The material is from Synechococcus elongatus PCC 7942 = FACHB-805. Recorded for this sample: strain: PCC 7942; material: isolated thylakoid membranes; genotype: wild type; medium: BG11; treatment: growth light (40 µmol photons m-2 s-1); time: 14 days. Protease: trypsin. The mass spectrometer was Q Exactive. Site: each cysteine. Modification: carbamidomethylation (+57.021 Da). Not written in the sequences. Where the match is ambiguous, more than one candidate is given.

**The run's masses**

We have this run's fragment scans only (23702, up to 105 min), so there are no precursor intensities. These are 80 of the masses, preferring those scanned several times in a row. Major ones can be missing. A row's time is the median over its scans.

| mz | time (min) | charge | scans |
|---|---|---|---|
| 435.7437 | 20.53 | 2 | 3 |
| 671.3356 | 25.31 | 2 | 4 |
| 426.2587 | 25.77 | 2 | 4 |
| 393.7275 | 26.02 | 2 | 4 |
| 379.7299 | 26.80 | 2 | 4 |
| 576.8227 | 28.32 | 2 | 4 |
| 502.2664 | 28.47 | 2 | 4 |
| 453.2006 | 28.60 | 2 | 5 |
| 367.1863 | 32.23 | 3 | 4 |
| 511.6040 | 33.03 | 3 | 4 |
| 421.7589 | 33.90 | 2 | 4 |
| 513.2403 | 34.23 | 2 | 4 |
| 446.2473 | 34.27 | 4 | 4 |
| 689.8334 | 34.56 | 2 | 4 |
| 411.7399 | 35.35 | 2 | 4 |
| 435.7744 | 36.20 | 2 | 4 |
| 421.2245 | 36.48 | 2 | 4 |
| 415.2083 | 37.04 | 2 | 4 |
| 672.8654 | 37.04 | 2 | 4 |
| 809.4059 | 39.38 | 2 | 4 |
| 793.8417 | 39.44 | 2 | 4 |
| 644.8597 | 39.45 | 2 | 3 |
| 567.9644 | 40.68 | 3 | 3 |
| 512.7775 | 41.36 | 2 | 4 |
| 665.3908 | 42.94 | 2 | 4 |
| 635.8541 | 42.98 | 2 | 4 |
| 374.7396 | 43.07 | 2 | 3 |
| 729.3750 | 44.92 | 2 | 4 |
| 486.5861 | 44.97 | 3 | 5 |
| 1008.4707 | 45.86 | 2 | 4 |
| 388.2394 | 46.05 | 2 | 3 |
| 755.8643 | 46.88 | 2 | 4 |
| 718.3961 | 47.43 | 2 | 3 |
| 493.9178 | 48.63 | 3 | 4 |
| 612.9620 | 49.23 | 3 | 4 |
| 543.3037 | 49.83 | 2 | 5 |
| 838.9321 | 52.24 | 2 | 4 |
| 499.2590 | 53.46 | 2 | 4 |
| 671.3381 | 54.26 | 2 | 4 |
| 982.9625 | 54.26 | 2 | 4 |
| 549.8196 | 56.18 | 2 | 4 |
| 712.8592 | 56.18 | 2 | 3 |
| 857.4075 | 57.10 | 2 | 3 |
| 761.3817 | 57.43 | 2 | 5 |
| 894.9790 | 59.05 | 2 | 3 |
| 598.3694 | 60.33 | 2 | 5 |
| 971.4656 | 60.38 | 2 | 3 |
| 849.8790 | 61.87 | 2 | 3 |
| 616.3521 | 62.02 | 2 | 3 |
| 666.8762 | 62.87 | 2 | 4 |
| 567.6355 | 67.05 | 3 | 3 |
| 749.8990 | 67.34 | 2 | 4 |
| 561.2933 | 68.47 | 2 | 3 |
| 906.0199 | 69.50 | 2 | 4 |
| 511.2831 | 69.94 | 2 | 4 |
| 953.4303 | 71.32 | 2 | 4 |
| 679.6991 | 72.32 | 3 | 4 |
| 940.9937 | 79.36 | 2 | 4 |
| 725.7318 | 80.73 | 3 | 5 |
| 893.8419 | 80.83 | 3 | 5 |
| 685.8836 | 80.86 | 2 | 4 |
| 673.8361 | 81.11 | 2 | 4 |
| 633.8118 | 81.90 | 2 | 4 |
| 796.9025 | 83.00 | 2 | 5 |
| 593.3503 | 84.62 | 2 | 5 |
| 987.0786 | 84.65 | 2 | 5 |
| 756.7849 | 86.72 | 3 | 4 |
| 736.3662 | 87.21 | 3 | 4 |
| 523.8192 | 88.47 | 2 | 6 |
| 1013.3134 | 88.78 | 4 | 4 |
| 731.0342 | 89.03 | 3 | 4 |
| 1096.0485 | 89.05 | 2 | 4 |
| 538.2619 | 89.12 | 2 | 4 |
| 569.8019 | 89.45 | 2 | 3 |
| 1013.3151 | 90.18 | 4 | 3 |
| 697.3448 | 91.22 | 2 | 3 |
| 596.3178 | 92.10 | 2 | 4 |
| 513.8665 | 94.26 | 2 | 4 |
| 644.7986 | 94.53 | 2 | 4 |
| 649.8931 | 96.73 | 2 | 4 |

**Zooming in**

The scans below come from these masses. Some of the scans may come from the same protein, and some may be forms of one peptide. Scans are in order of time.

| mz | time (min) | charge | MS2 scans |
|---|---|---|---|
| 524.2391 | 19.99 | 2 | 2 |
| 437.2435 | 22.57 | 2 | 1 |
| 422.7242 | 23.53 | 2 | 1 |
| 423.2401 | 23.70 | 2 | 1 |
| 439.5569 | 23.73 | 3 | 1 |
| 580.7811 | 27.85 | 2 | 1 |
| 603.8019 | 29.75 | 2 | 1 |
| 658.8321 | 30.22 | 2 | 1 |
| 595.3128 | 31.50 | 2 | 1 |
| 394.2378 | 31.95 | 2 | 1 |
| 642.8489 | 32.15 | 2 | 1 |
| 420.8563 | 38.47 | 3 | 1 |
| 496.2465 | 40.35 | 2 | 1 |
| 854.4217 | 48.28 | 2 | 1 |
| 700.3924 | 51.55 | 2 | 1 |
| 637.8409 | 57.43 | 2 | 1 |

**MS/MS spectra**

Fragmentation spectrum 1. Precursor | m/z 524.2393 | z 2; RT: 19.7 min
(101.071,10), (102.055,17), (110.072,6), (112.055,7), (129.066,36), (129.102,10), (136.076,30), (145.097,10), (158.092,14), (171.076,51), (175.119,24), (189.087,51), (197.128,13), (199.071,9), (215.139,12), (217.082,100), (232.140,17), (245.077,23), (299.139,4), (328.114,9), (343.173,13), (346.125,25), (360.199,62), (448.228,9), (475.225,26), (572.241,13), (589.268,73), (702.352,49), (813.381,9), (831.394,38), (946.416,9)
Peaks accounted for: y1 +R at 175.119, y2 +G at 232.140, y3 +Q at 360.199, y4 +D at 475.225, y5 +N at 589.268, y6 +L at 702.352, y7 +E at 831.394, y8 +D at 946.416, b2 +TD at 217.082, b3 +E at 346.125, y1-NH3 at 158.092, y3-NH3 at 343.173, y5-NH3 at 572.241, y7-H2O at 813.381, b2-H2O at 199.071, b3-H2O at 328.114, a2 at 189.087, internal-DE at 245.077, immonium Q at 101.071, immonium E at 102.055
Best match: TDELNDQGR
Estimated probability: 0.99
Protein: Uncharacterized protein mut3D (mut3D, O05160)

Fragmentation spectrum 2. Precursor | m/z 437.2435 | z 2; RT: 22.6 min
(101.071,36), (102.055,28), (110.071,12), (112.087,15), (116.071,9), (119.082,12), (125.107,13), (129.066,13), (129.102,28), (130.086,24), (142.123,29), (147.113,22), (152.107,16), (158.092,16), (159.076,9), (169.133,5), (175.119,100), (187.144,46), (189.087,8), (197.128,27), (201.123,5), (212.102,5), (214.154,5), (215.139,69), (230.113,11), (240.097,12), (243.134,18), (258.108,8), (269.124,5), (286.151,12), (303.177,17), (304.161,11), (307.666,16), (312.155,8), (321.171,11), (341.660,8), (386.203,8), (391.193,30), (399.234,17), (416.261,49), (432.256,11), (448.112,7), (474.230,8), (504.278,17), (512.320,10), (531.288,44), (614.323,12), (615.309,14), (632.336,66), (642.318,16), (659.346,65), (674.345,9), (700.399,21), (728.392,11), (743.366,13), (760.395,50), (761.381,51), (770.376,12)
Peaks accounted for: y1 +R at 175.119, y2 +Q at 303.177, y3 +L at 416.261, y4 +D at 531.288, y5 +Q at 659.346, y6 +T at 760.395, b2 +LT at 215.139, y1-NH3 at 158.092, y2-NH3 at 286.151, y3-NH3 at 399.234, y5-NH3 at 642.318, y5-H2O++ at 321.171, y6-NH3 at 743.366, b2-H2O at 197.128, a2 at 187.144, internal-TQ-H2O at 212.102, internal-TQ at 230.113, immonium Q at 101.071, immonium R-NH3 at 112.087
Best match: LTQDLQR
Estimated probability: 0.99
Protein: Uncharacterized protein mut3D (mut3D, O05160)

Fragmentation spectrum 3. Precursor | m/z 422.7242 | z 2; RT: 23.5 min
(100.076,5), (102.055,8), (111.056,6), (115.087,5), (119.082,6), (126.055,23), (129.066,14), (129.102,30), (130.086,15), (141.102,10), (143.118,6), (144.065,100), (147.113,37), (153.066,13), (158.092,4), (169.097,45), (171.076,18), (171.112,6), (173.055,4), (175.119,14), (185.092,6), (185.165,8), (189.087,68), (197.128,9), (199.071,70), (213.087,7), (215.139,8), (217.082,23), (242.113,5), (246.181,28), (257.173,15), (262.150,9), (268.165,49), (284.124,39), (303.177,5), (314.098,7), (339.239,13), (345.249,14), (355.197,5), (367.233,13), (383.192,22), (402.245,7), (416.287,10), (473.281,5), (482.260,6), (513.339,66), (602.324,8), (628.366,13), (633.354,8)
Peaks accounted for: y1 +K at 147.113, y2 +V at 246.181, y3 +V at 345.249, y4 +A at 416.287, y5 +P at 513.339, y5++ at 257.173, y6 +D at 628.366, b2 +DT at 217.082, y1-H2O at 129.102, y1-NH3 at 130.086, b2-H2O at 199.071, b3-H2O at 314.098, a2 at 189.087, internal-PA-CO at 141.102, internal-AV-CO at 143.118, internal-PA at 169.097, internal-AV at 171.112, internal-DP-CO at 185.092, internal-DP at 213.087, internal-PAV at 268.165, internal-DPA at 284.124, internal-PAVV at 367.233, internal-DPAV at 383.192
Best match: DTDPAVVK
Estimated probability: 0.99
Protein: Uncharacterized protein mut3D (mut3D, O05160)

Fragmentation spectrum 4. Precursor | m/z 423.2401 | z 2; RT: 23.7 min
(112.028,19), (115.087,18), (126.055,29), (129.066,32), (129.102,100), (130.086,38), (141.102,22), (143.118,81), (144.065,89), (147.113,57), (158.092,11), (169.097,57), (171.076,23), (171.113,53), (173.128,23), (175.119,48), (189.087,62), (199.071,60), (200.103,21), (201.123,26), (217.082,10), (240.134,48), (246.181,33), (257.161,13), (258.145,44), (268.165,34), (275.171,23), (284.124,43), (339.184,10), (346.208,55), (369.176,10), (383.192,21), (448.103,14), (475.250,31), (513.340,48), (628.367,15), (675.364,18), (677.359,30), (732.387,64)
Peaks accounted for: y1 +K at 147.113, y2 +Q at 275.171, y3 +A at 346.208, y4 +E at 475.250, y6 +SL at 675.364, y7 +G at 732.387, b2 +LG at 171.113, b3 +S at 258.145, y1-H2O at 129.102, y1-NH3 at 130.086, y2-H2O at 257.161, b3-H2O at 240.134, a2 at 143.118
Best match: LGSLEAQK
Estimated probability: 0.99
Protein: Uncharacterized protein mut3D (mut3D, O05160)

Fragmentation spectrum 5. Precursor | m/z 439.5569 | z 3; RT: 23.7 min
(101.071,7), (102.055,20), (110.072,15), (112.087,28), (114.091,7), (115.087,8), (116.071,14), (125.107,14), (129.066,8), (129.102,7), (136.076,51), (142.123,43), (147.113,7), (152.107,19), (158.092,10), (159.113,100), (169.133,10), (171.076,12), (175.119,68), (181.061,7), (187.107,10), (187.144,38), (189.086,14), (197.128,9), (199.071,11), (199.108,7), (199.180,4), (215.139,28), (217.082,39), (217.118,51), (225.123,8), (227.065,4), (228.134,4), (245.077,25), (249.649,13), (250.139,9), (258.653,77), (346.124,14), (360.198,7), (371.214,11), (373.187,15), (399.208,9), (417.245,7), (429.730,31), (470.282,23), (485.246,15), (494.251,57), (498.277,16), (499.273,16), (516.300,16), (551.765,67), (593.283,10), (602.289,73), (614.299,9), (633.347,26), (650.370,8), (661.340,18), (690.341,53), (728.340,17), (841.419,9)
Peaks accounted for: y1 +R at 175.119, y4 +QGR at 516.300, y4++ at 258.653, y6++ +ND at 373.187, y7++ +L at 429.730, y8++ +E at 494.251, y9++ +D at 551.765, y10++ +T at 602.289, b2 +LT at 215.139, y1-NH3 at 158.092, y3-NH3 at 371.214, y4-NH3 at 499.273, y4-NH3++ at 250.139, y5-NH3 at 614.299, y6-NH3 at 728.340, y7-NH3 at 841.419, y8-H2O++ at 485.246, y10-H2O++ at 593.283, b2-H2O at 197.128, a2 at 187.144, internal-TD-CO at 189.086, internal-TD-H2O at 199.071, internal-TD at 217.082, internal-DE-H2O at 227.065, internal-LN at 228.134, internal-DE at 245.077, internal-TDE at 346.124, immonium Q at 101.071, immonium E at 102.055, immonium R-NH3 at 112.087
Best match: LTDELNDQGRR
Estimated probability: 0.99
Protein: Uncharacterized protein mut3D (mut3D, O05160)

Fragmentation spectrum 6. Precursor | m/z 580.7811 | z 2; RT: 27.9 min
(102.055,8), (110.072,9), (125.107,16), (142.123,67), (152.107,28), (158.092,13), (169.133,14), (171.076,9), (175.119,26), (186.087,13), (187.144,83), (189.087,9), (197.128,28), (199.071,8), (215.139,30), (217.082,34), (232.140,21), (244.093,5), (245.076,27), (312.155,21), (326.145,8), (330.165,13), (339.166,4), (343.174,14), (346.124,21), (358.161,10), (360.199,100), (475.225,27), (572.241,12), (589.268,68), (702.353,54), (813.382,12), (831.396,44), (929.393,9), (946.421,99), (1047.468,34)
Compared with scan 1, the neutral mass is about 113.08 Da heavier. Recurring here: that scan's y1, y2, y3, y4, y5, y6, y7 and y8. Shifted by that mass: that scan's b2 to 330.165 (b3 here).
Peaks accounted for: y1 +R at 175.119, y2 +G at 232.140, y3 +Q at 360.199, y4 +D at 475.225, y5 +N at 589.268, y6 +L at 702.353, y7 +E at 831.396, y8 +D at 946.421, y9 +T at 1047.468, b2 +LT at 215.139, b3 +D at 330.165, y1-NH3 at 158.092, y3-NH3 at 343.174, y5-NH3 at 572.241, y7-H2O at 813.382, y8-NH3 at 929.393, b2-H2O at 197.128, b3-H2O at 312.155, a2 at 187.144, internal-QG at 186.087, internal-TD-CO at 189.087, internal-TD-H2O at 199.071, internal-TD at 217.082, internal-DQ at 244.093, internal-DE at 245.076, internal-TDE at 346.124, internal-DEL at 358.161, immonium E at 102.055
Best match: LTDELNDQGR
Estimated probability: 0.99
Protein: Uncharacterized protein mut3D (mut3D, O05160)

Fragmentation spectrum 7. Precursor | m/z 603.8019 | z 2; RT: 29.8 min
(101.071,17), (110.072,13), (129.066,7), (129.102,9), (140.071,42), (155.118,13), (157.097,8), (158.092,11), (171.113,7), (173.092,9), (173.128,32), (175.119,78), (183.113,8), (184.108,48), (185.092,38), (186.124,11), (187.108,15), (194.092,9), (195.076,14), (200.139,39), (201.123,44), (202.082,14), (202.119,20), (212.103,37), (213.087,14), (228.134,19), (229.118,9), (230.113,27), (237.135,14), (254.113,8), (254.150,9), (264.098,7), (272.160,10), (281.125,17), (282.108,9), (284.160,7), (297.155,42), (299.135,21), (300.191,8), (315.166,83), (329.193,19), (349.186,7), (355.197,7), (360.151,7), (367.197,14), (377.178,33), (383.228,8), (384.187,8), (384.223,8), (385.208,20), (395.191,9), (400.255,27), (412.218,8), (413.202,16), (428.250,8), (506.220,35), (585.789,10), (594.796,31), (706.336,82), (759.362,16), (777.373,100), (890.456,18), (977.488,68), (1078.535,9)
Peaks accounted for: y1 +R at 175.119, y3 +SD at 377.178, y4 +E at 506.220, y6 +TV at 706.336, y7 +A at 777.373, y8 +L at 890.456, y9 +S at 977.488, y10 +T at 1078.535, b2 +QT at 230.113, y1-NH3 at 158.092, y3-NH3 at 360.151, y7-H2O at 759.362, b2-H2O at 212.103, b2-NH3 at 213.087, b3-H2O at 299.135, b4-H2O at 412.218, b4-NH3 at 413.202, a1 at 101.071, a2 at 202.119, p-H2O++ at 594.796, internal-AT at 173.092, internal-SL-CO at 173.128, internal-SL-H2O at 183.113, internal-SL at 201.123, internal-VE at 229.118, internal-SLA-H2O at 254.150, internal-SLA at 272.160
Best match: QTSLATVESDR
Estimated probability: 0.99
Protein: Uncharacterized protein mut3D (mut3D, O05160)

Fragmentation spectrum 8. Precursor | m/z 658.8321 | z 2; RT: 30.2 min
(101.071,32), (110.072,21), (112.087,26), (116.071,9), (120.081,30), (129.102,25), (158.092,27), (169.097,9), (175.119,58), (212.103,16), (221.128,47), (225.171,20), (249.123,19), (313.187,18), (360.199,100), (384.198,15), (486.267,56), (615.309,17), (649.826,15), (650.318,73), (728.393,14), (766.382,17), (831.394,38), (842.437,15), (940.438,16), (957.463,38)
Against scan 6, the neutral mass is about 156.10 Da heavier. Shared peaks include scan 6's y1, y3 and y7. Moved by the same mass: scan 6's b3 to 486.267 (b4 here).
Peaks accounted for: y1 +R at 175.119, y3 +QG at 360.199, y7 at 831.394, b4 at 486.267, b5 +E at 615.309, b6 +L at 728.393, b7 +N at 842.437, b8 +D at 957.463, y1-NH3 at 158.092, b8-NH3 at 940.438, p-H2O++ at 649.826, p-NH3++ at 650.318, immonium Q at 101.071, immonium R-NH3 at 112.087
Best match: RLTDELNDQGR
Estimated probability: 0.99
Protein: Uncharacterized protein mut3D (mut3D, O05160)

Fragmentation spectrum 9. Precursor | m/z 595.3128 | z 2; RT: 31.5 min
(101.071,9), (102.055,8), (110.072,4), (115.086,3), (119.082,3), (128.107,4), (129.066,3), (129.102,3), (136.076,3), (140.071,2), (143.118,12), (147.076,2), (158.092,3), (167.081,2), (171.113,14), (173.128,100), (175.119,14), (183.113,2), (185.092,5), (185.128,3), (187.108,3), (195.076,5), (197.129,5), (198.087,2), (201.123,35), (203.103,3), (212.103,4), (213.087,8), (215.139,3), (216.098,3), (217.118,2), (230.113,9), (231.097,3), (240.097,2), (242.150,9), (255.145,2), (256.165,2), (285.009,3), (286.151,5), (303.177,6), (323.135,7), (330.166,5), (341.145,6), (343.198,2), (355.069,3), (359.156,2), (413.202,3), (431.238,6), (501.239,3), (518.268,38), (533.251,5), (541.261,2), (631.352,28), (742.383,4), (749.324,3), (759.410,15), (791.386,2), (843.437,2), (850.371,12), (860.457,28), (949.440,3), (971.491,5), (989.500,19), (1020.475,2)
Peaks accounted for: y1 +R at 175.119, y2 +Q at 303.177, y3 +Q at 431.238, y4 +S at 518.268, y5 +I at 631.352, y6 +Q at 759.410, y7 +T at 860.457, y8 +E at 989.500, b2 +SL at 201.123, b3 +E at 330.166, y1-NH3 at 158.092, y2-NH3 at 286.151, y4-NH3 at 501.239, y6-NH3 at 742.383, y7-NH3 at 843.437, y8-H2O at 971.491, b2-H2O at 183.113, b4-H2O at 413.202, b5-H2O at 541.261, a2 at 173.128, internal-SQ-H2O at 198.087, internal-ET-CO at 203.103, internal-TQ-H2O at 212.103, internal-ET-H2O at 213.087, internal-SQ at 216.098, internal-TQ at 230.113, internal-ET at 231.097, internal-QI at 242.150, internal-ETQ-H2O at 341.145, internal-TQI at 343.198, internal-ETQ at 359.156, immonium Q at 101.071, immonium E at 102.055
Best match: SLETQISQQR
Estimated probability: 0.99
Protein: Uncharacterized protein mut3D (mut3D, O05160)

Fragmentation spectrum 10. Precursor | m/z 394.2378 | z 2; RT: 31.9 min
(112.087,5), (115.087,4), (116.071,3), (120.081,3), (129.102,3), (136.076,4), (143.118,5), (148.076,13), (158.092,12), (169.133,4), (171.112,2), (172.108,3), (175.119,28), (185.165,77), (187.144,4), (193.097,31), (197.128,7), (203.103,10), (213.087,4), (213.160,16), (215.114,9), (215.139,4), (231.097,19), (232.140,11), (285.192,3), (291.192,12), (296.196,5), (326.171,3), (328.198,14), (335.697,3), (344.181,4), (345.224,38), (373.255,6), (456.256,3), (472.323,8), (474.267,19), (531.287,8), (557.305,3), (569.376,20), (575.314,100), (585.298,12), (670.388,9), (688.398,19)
Peaks accounted for: y1 +R at 175.119, y2 +G at 232.140, y3 +L at 345.224, y4 +E at 474.267, y5 +T at 575.314, y6 +L at 688.398, b2 +VL at 213.160, y1-NH3 at 158.092, y2-NH3 at 215.114, y3-NH3 at 328.198, y4-H2O at 456.256, y5-H2O at 557.305, y6-H2O at 670.388, y6-H2O++ at 335.697, b3-H2O at 296.196, a2 at 185.165, internal-LG-CO at 143.118, internal-LG at 171.112, internal-LT-CO at 187.144, internal-LT-H2O at 197.128, internal-TE-CO at 203.103, internal-TE-H2O at 213.087, internal-LT at 215.139, internal-TE at 231.097, internal-LTE-H2O at 326.171, internal-LTE at 344.181, immonium R-NH3 at 112.087
Best match: VLTELGR
Estimated probability: 0.99
Protein: Uncharacterized protein mut3D (mut3D, O05160)

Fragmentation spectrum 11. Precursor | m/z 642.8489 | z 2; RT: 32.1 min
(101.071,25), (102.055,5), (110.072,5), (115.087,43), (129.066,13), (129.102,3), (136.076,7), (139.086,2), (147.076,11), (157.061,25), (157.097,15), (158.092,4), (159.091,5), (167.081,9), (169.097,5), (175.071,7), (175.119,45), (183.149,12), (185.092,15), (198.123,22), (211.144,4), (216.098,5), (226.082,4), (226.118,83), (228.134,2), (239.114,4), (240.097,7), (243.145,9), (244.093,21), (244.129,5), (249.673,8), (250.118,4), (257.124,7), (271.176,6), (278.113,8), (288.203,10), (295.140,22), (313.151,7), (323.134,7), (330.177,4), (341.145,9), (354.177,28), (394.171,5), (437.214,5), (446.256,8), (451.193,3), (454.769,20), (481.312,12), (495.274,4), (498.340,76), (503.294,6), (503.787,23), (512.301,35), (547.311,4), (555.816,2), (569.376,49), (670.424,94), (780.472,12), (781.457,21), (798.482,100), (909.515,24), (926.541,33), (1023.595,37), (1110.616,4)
Peaks accounted for: y1 +R at 175.119, y2 +L at 288.203, y4 +PI at 498.340, y5 +A at 569.376, y6 +T at 670.424, y7 +Q at 798.482, y8 +Q at 926.541, y9 +P at 1023.595, y9++ at 512.301, y10 +S at 1110.616, y10++ at 555.816, b2 +SS at 175.071, y1-NH3 at 158.092, y2-NH3 at 271.176, y4-NH3 at 481.312, y7-H2O at 780.472, y7-NH3 at 781.457, y8-NH3 at 909.515, y8-H2O++ at 454.769, y9-H2O++ at 503.294, y9-NH3++ at 503.787, b2-H2O at 157.061, b3-H2O at 244.093, b4-H2O at 341.145, a2 at 147.076, internal-SP-CO at 157.097, internal-SP-H2O at 167.081, internal-AP at 169.097, internal-PI-CO at 183.149, internal-SP at 185.092, internal-PQ-CO at 198.123, internal-PI at 211.144, internal-PQ at 226.118, internal-QQ at 257.124, internal-SPQ-H2O at 295.140, internal-SPQ at 313.151, internal-PQQ at 354.177, immonium Q at 101.071
Best match: SSSPQQTAPILR
Estimated probability: 0.99
Protein: Uncharacterized protein mut3D (mut3D, O05160)

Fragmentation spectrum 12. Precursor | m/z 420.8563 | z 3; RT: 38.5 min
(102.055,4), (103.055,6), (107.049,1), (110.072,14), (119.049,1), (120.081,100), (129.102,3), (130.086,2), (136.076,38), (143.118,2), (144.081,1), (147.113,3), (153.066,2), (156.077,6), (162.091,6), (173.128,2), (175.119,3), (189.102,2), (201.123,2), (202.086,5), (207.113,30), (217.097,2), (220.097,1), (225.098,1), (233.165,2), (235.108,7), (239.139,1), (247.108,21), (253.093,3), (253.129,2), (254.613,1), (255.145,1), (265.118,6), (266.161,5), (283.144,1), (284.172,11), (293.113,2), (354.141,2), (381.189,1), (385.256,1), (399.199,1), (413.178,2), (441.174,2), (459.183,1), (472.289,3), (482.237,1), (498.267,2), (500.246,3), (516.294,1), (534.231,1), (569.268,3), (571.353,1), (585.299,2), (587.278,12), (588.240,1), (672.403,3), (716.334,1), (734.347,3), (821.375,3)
Peaks accounted for: y1 +K at 147.113, y2 +H at 284.172, y3 +D at 399.199, y4 +T at 500.246, y5 +S at 587.278, y6 +F at 734.347, y7 +S at 821.375, b2 +EY at 293.113, y1-H2O at 129.102, y1-NH3 at 130.086, y2-H2O at 266.161, y3-H2O at 381.189, y4-H2O at 482.237, y5-H2O at 569.268, y6-H2O at 716.334, a1 at 102.055, a2 at 265.118, internal-FS-CO at 207.113, internal-FS-H2O at 217.097, internal-DH-CO at 225.098, internal-FS at 235.108, internal-DH at 253.093, internal-TDH at 354.141, internal-STDH at 441.174, immonium H at 110.072, immonium F at 120.081, immonium Y at 136.076
Best match: EYFSFSTDHK
Estimated probability: 0.99
Protein: Cytochrome c oxidase subunit 1 (Synpcc7942_2603, Q31JY6)

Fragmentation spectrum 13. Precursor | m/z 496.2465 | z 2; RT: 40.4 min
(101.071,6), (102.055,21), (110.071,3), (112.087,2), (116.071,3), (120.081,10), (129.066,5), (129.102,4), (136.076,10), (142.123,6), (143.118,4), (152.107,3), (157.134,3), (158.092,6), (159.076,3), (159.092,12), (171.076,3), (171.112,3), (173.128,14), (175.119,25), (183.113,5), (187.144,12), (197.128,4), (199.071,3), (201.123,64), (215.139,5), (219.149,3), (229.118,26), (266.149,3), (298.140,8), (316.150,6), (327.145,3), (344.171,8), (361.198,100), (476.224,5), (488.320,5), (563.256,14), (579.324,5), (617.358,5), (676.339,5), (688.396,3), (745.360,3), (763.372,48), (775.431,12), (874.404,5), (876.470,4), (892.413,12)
Peaks accounted for: y1 +R at 175.119, y2 +W at 361.198, y3 +D at 476.224, y4 +S at 563.256, y5 +L at 676.339, y6 +S at 763.372, y7 +E at 892.413, b2 +VE at 229.118, b3 +S at 316.150, y1-NH3 at 158.092, y2-NH3 at 344.171, y6-H2O at 745.360, y7-H2O at 874.404, b3-H2O at 298.140, a2 at 201.123, immonium E at 102.055, immonium R-NH3 at 112.087, immonium W at 159.092
Best match: VESLSDWR
Estimated probability: 0.99
Protein: Uncharacterized protein mut3D (mut3D, O05160)

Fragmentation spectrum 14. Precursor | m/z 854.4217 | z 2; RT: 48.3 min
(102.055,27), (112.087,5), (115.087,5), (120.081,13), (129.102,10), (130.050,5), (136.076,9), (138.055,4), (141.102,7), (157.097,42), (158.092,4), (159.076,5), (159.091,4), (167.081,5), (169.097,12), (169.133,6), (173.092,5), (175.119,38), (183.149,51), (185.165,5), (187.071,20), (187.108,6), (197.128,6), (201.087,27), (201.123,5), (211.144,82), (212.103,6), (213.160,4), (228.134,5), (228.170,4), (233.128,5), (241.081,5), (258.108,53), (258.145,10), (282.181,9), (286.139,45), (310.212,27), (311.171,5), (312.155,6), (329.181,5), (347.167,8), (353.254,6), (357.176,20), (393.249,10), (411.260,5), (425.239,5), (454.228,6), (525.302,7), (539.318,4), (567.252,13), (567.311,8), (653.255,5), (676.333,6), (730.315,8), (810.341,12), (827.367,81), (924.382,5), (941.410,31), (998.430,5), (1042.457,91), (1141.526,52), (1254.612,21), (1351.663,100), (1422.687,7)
Peaks accounted for: y1 +R at 175.119, y3 +GD at 347.167, y5 +GY at 567.252, y6 +Y at 730.315, y7 +P at 827.367, y8 +N at 941.410, y9 +T at 1042.457, y10 +V at 1141.526, y11 +L at 1254.612, y12 +P at 1351.663, y12++ at 676.333, b2 +VG at 157.097, b3 +E at 286.139, b4 +A at 357.176, b5 +P at 454.228, b6 +L at 567.311, y1-NH3 at 158.092, y7-NH3 at 810.341, y8-NH3 at 924.382, a2 at 129.102, a3 at 258.145, a4 at 329.181, a6 at 539.318, internal-AP-CO at 141.102, internal-GE-CO at 159.076, internal-AP at 169.097, internal-EA-CO at 173.092, internal-PL-CO at 183.149, internal-LV-CO at 185.165, internal-GE at 187.071, internal-EA at 201.087, internal-VT at 201.123, internal-PL at 211.144, internal-NP at 212.103, internal-LV at 213.160, internal-GEA at 258.108, internal-APL at 282.181, internal-PLV at 310.212, internal-PLVT at 411.260, internal-PLVTN at 525.302, internal-PYGYGD at 653.255, immonium E at 102.055, immonium R-NH3 at 112.087, immonium Y at 136.076
Best match: VGEAPLVTNPYGYGDR
Estimated probability: 0.99
Protein: Cytochrome c oxidase subunit 1 (Synpcc7942_2603, Q31JY6)

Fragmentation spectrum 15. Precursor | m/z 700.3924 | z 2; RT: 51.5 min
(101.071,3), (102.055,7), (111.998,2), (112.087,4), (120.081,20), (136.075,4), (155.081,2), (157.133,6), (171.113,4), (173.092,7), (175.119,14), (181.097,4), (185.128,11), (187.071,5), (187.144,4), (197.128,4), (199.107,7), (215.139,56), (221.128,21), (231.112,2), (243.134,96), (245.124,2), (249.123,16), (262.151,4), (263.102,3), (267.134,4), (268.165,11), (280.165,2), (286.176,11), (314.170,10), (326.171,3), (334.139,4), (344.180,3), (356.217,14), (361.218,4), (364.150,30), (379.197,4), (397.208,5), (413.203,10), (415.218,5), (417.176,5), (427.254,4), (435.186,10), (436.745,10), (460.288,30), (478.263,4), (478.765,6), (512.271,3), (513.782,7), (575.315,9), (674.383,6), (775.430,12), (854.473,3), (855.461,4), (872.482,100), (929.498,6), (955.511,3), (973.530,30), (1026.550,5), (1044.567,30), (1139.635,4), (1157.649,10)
Peaks accounted for: y1 +R at 175.119, y2 +S at 262.151, y3 +V at 361.218, y4 +V at 460.288, y5 +D at 575.315, y6 +V at 674.383, y7 +T at 775.430, y8 +P at 872.482, y8++ at 436.745, y9 +T at 973.530, y10 +A at 1044.567, y11 +L at 1157.649, b2 +LE at 243.134, b3 +L at 356.217, b4 +A at 427.254, y2-NH3 at 245.124, y8-H2O at 854.473, y8-NH3 at 855.461, y9-H2O at 955.511, y9-H2O++ at 478.263, y10-H2O at 1026.550, y10-H2O++ at 513.782, y11-H2O at 1139.635, a2 at 215.139, internal-AT-H2O at 155.081, internal-LA-CO at 157.133, internal-TP-CO at 171.113, internal-AT at 173.092, internal-TP-H2O at 181.097, internal-LA at 185.128, internal-TP at 199.107, internal-LAT-H2O at 268.165, internal-LAT at 286.176, internal-ELA at 314.170, internal-PTVD at 413.203, internal-ELAT at 415.218, internal-PTVDV at 512.271, immonium E at 102.055, immonium R-NH3 at 112.087
Best match: LELATPTVDVVSR
Estimated probability: 0.99
Protein: Cytochrome c oxidase subunit 1 (Synpcc7942_2603, Q31JY6)

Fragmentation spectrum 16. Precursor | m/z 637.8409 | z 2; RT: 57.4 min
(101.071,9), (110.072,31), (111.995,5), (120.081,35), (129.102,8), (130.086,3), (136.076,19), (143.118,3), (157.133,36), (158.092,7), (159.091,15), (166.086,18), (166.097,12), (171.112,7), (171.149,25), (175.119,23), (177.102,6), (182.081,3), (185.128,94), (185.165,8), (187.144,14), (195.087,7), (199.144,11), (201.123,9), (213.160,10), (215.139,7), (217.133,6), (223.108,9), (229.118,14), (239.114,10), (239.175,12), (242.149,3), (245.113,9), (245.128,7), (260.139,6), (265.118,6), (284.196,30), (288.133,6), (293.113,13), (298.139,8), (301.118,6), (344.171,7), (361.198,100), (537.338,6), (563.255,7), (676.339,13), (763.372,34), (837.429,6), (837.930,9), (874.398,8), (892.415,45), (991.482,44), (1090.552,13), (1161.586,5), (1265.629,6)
Against scan 13, the neutral mass is about 283.19 Da heavier. Shared peaks include that scan's y1, y2, y4, y5, y6 and y7.
Peaks accounted for: y1 +R at 175.119, y2 +W at 361.198, y4 +SD at 563.255, y5 +L at 676.339, y6 +S at 763.372, y7 +E at 892.415, y8 +V at 991.482, y9 +V at 1090.552, y10 +A at 1161.586, b2 +LA at 185.128, b3 +V at 284.196, y1-NH3 at 158.092, y2-NH3 at 344.171, y7-H2O at 874.398, a2 at 157.133, internal-AV-CO at 143.118, internal-AV at 171.112, internal-VV-CO at 171.149, internal-VV at 199.144, internal-SL at 201.123, internal-VE at 229.118, immonium W at 159.091
Best match: LAVVESLSDWR
Estimated probability: 0.99
Protein: Uncharacterized protein mut3D (mut3D, O05160)

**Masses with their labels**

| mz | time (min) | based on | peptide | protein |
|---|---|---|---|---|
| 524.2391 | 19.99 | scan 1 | TDELNDQGR | mut3D |
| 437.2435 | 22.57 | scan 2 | LTQDLQR | mut3D |
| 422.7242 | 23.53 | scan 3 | DTDPAVVK | mut3D |
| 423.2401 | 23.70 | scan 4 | LGSLEAQK | mut3D |
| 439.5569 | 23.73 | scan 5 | LTDELNDQGRR | mut3D |
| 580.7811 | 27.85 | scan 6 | LTDELNDQGR | mut3D |
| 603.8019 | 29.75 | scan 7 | QTSLATVESDR | mut3D |
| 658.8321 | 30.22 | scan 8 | RLTDELNDQGR | mut3D |
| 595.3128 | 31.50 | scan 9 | SLETQISQQR | mut3D |
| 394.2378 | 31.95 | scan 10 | VLTELGR | mut3D |
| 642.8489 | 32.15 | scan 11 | SSSPQQTAPILR | mut3D |
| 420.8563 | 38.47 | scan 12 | EYFSFSTDHK | Cytochrome c oxidase subunit 1 (Q31JY6) |
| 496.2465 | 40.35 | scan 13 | VESLSDWR | mut3D |
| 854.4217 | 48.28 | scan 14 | VGEAPLVTNPYGYGDR | Cytochrome c oxidase subunit 1 (Q31JY6) |
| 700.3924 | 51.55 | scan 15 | LELATPTVDVVSR | Cytochrome c oxidase subunit 1 (Q31JY6) |
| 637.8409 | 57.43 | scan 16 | LAVVESLSDWR | mut3D |

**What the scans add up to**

- Scans 1, 2, 3, 4, 5, 6, 7, 8, 9, 10, 11, 13 and 16: 13 peptides of Uncharacterized protein mut3D (mut3D, O05160). These scans cover residues 36-42, 46-57, 83-90, 101-111, 124-133, 229-247, 255-265 and 279-286 of its 347 residues.
- Scans 12, 14 and 15: 3 peptides of Cytochrome c oxidase subunit 1 (Synpcc7942_2603, Q31JY6). These scans cover residues 23-32, 58-70 and 521-536 of its 541 residues.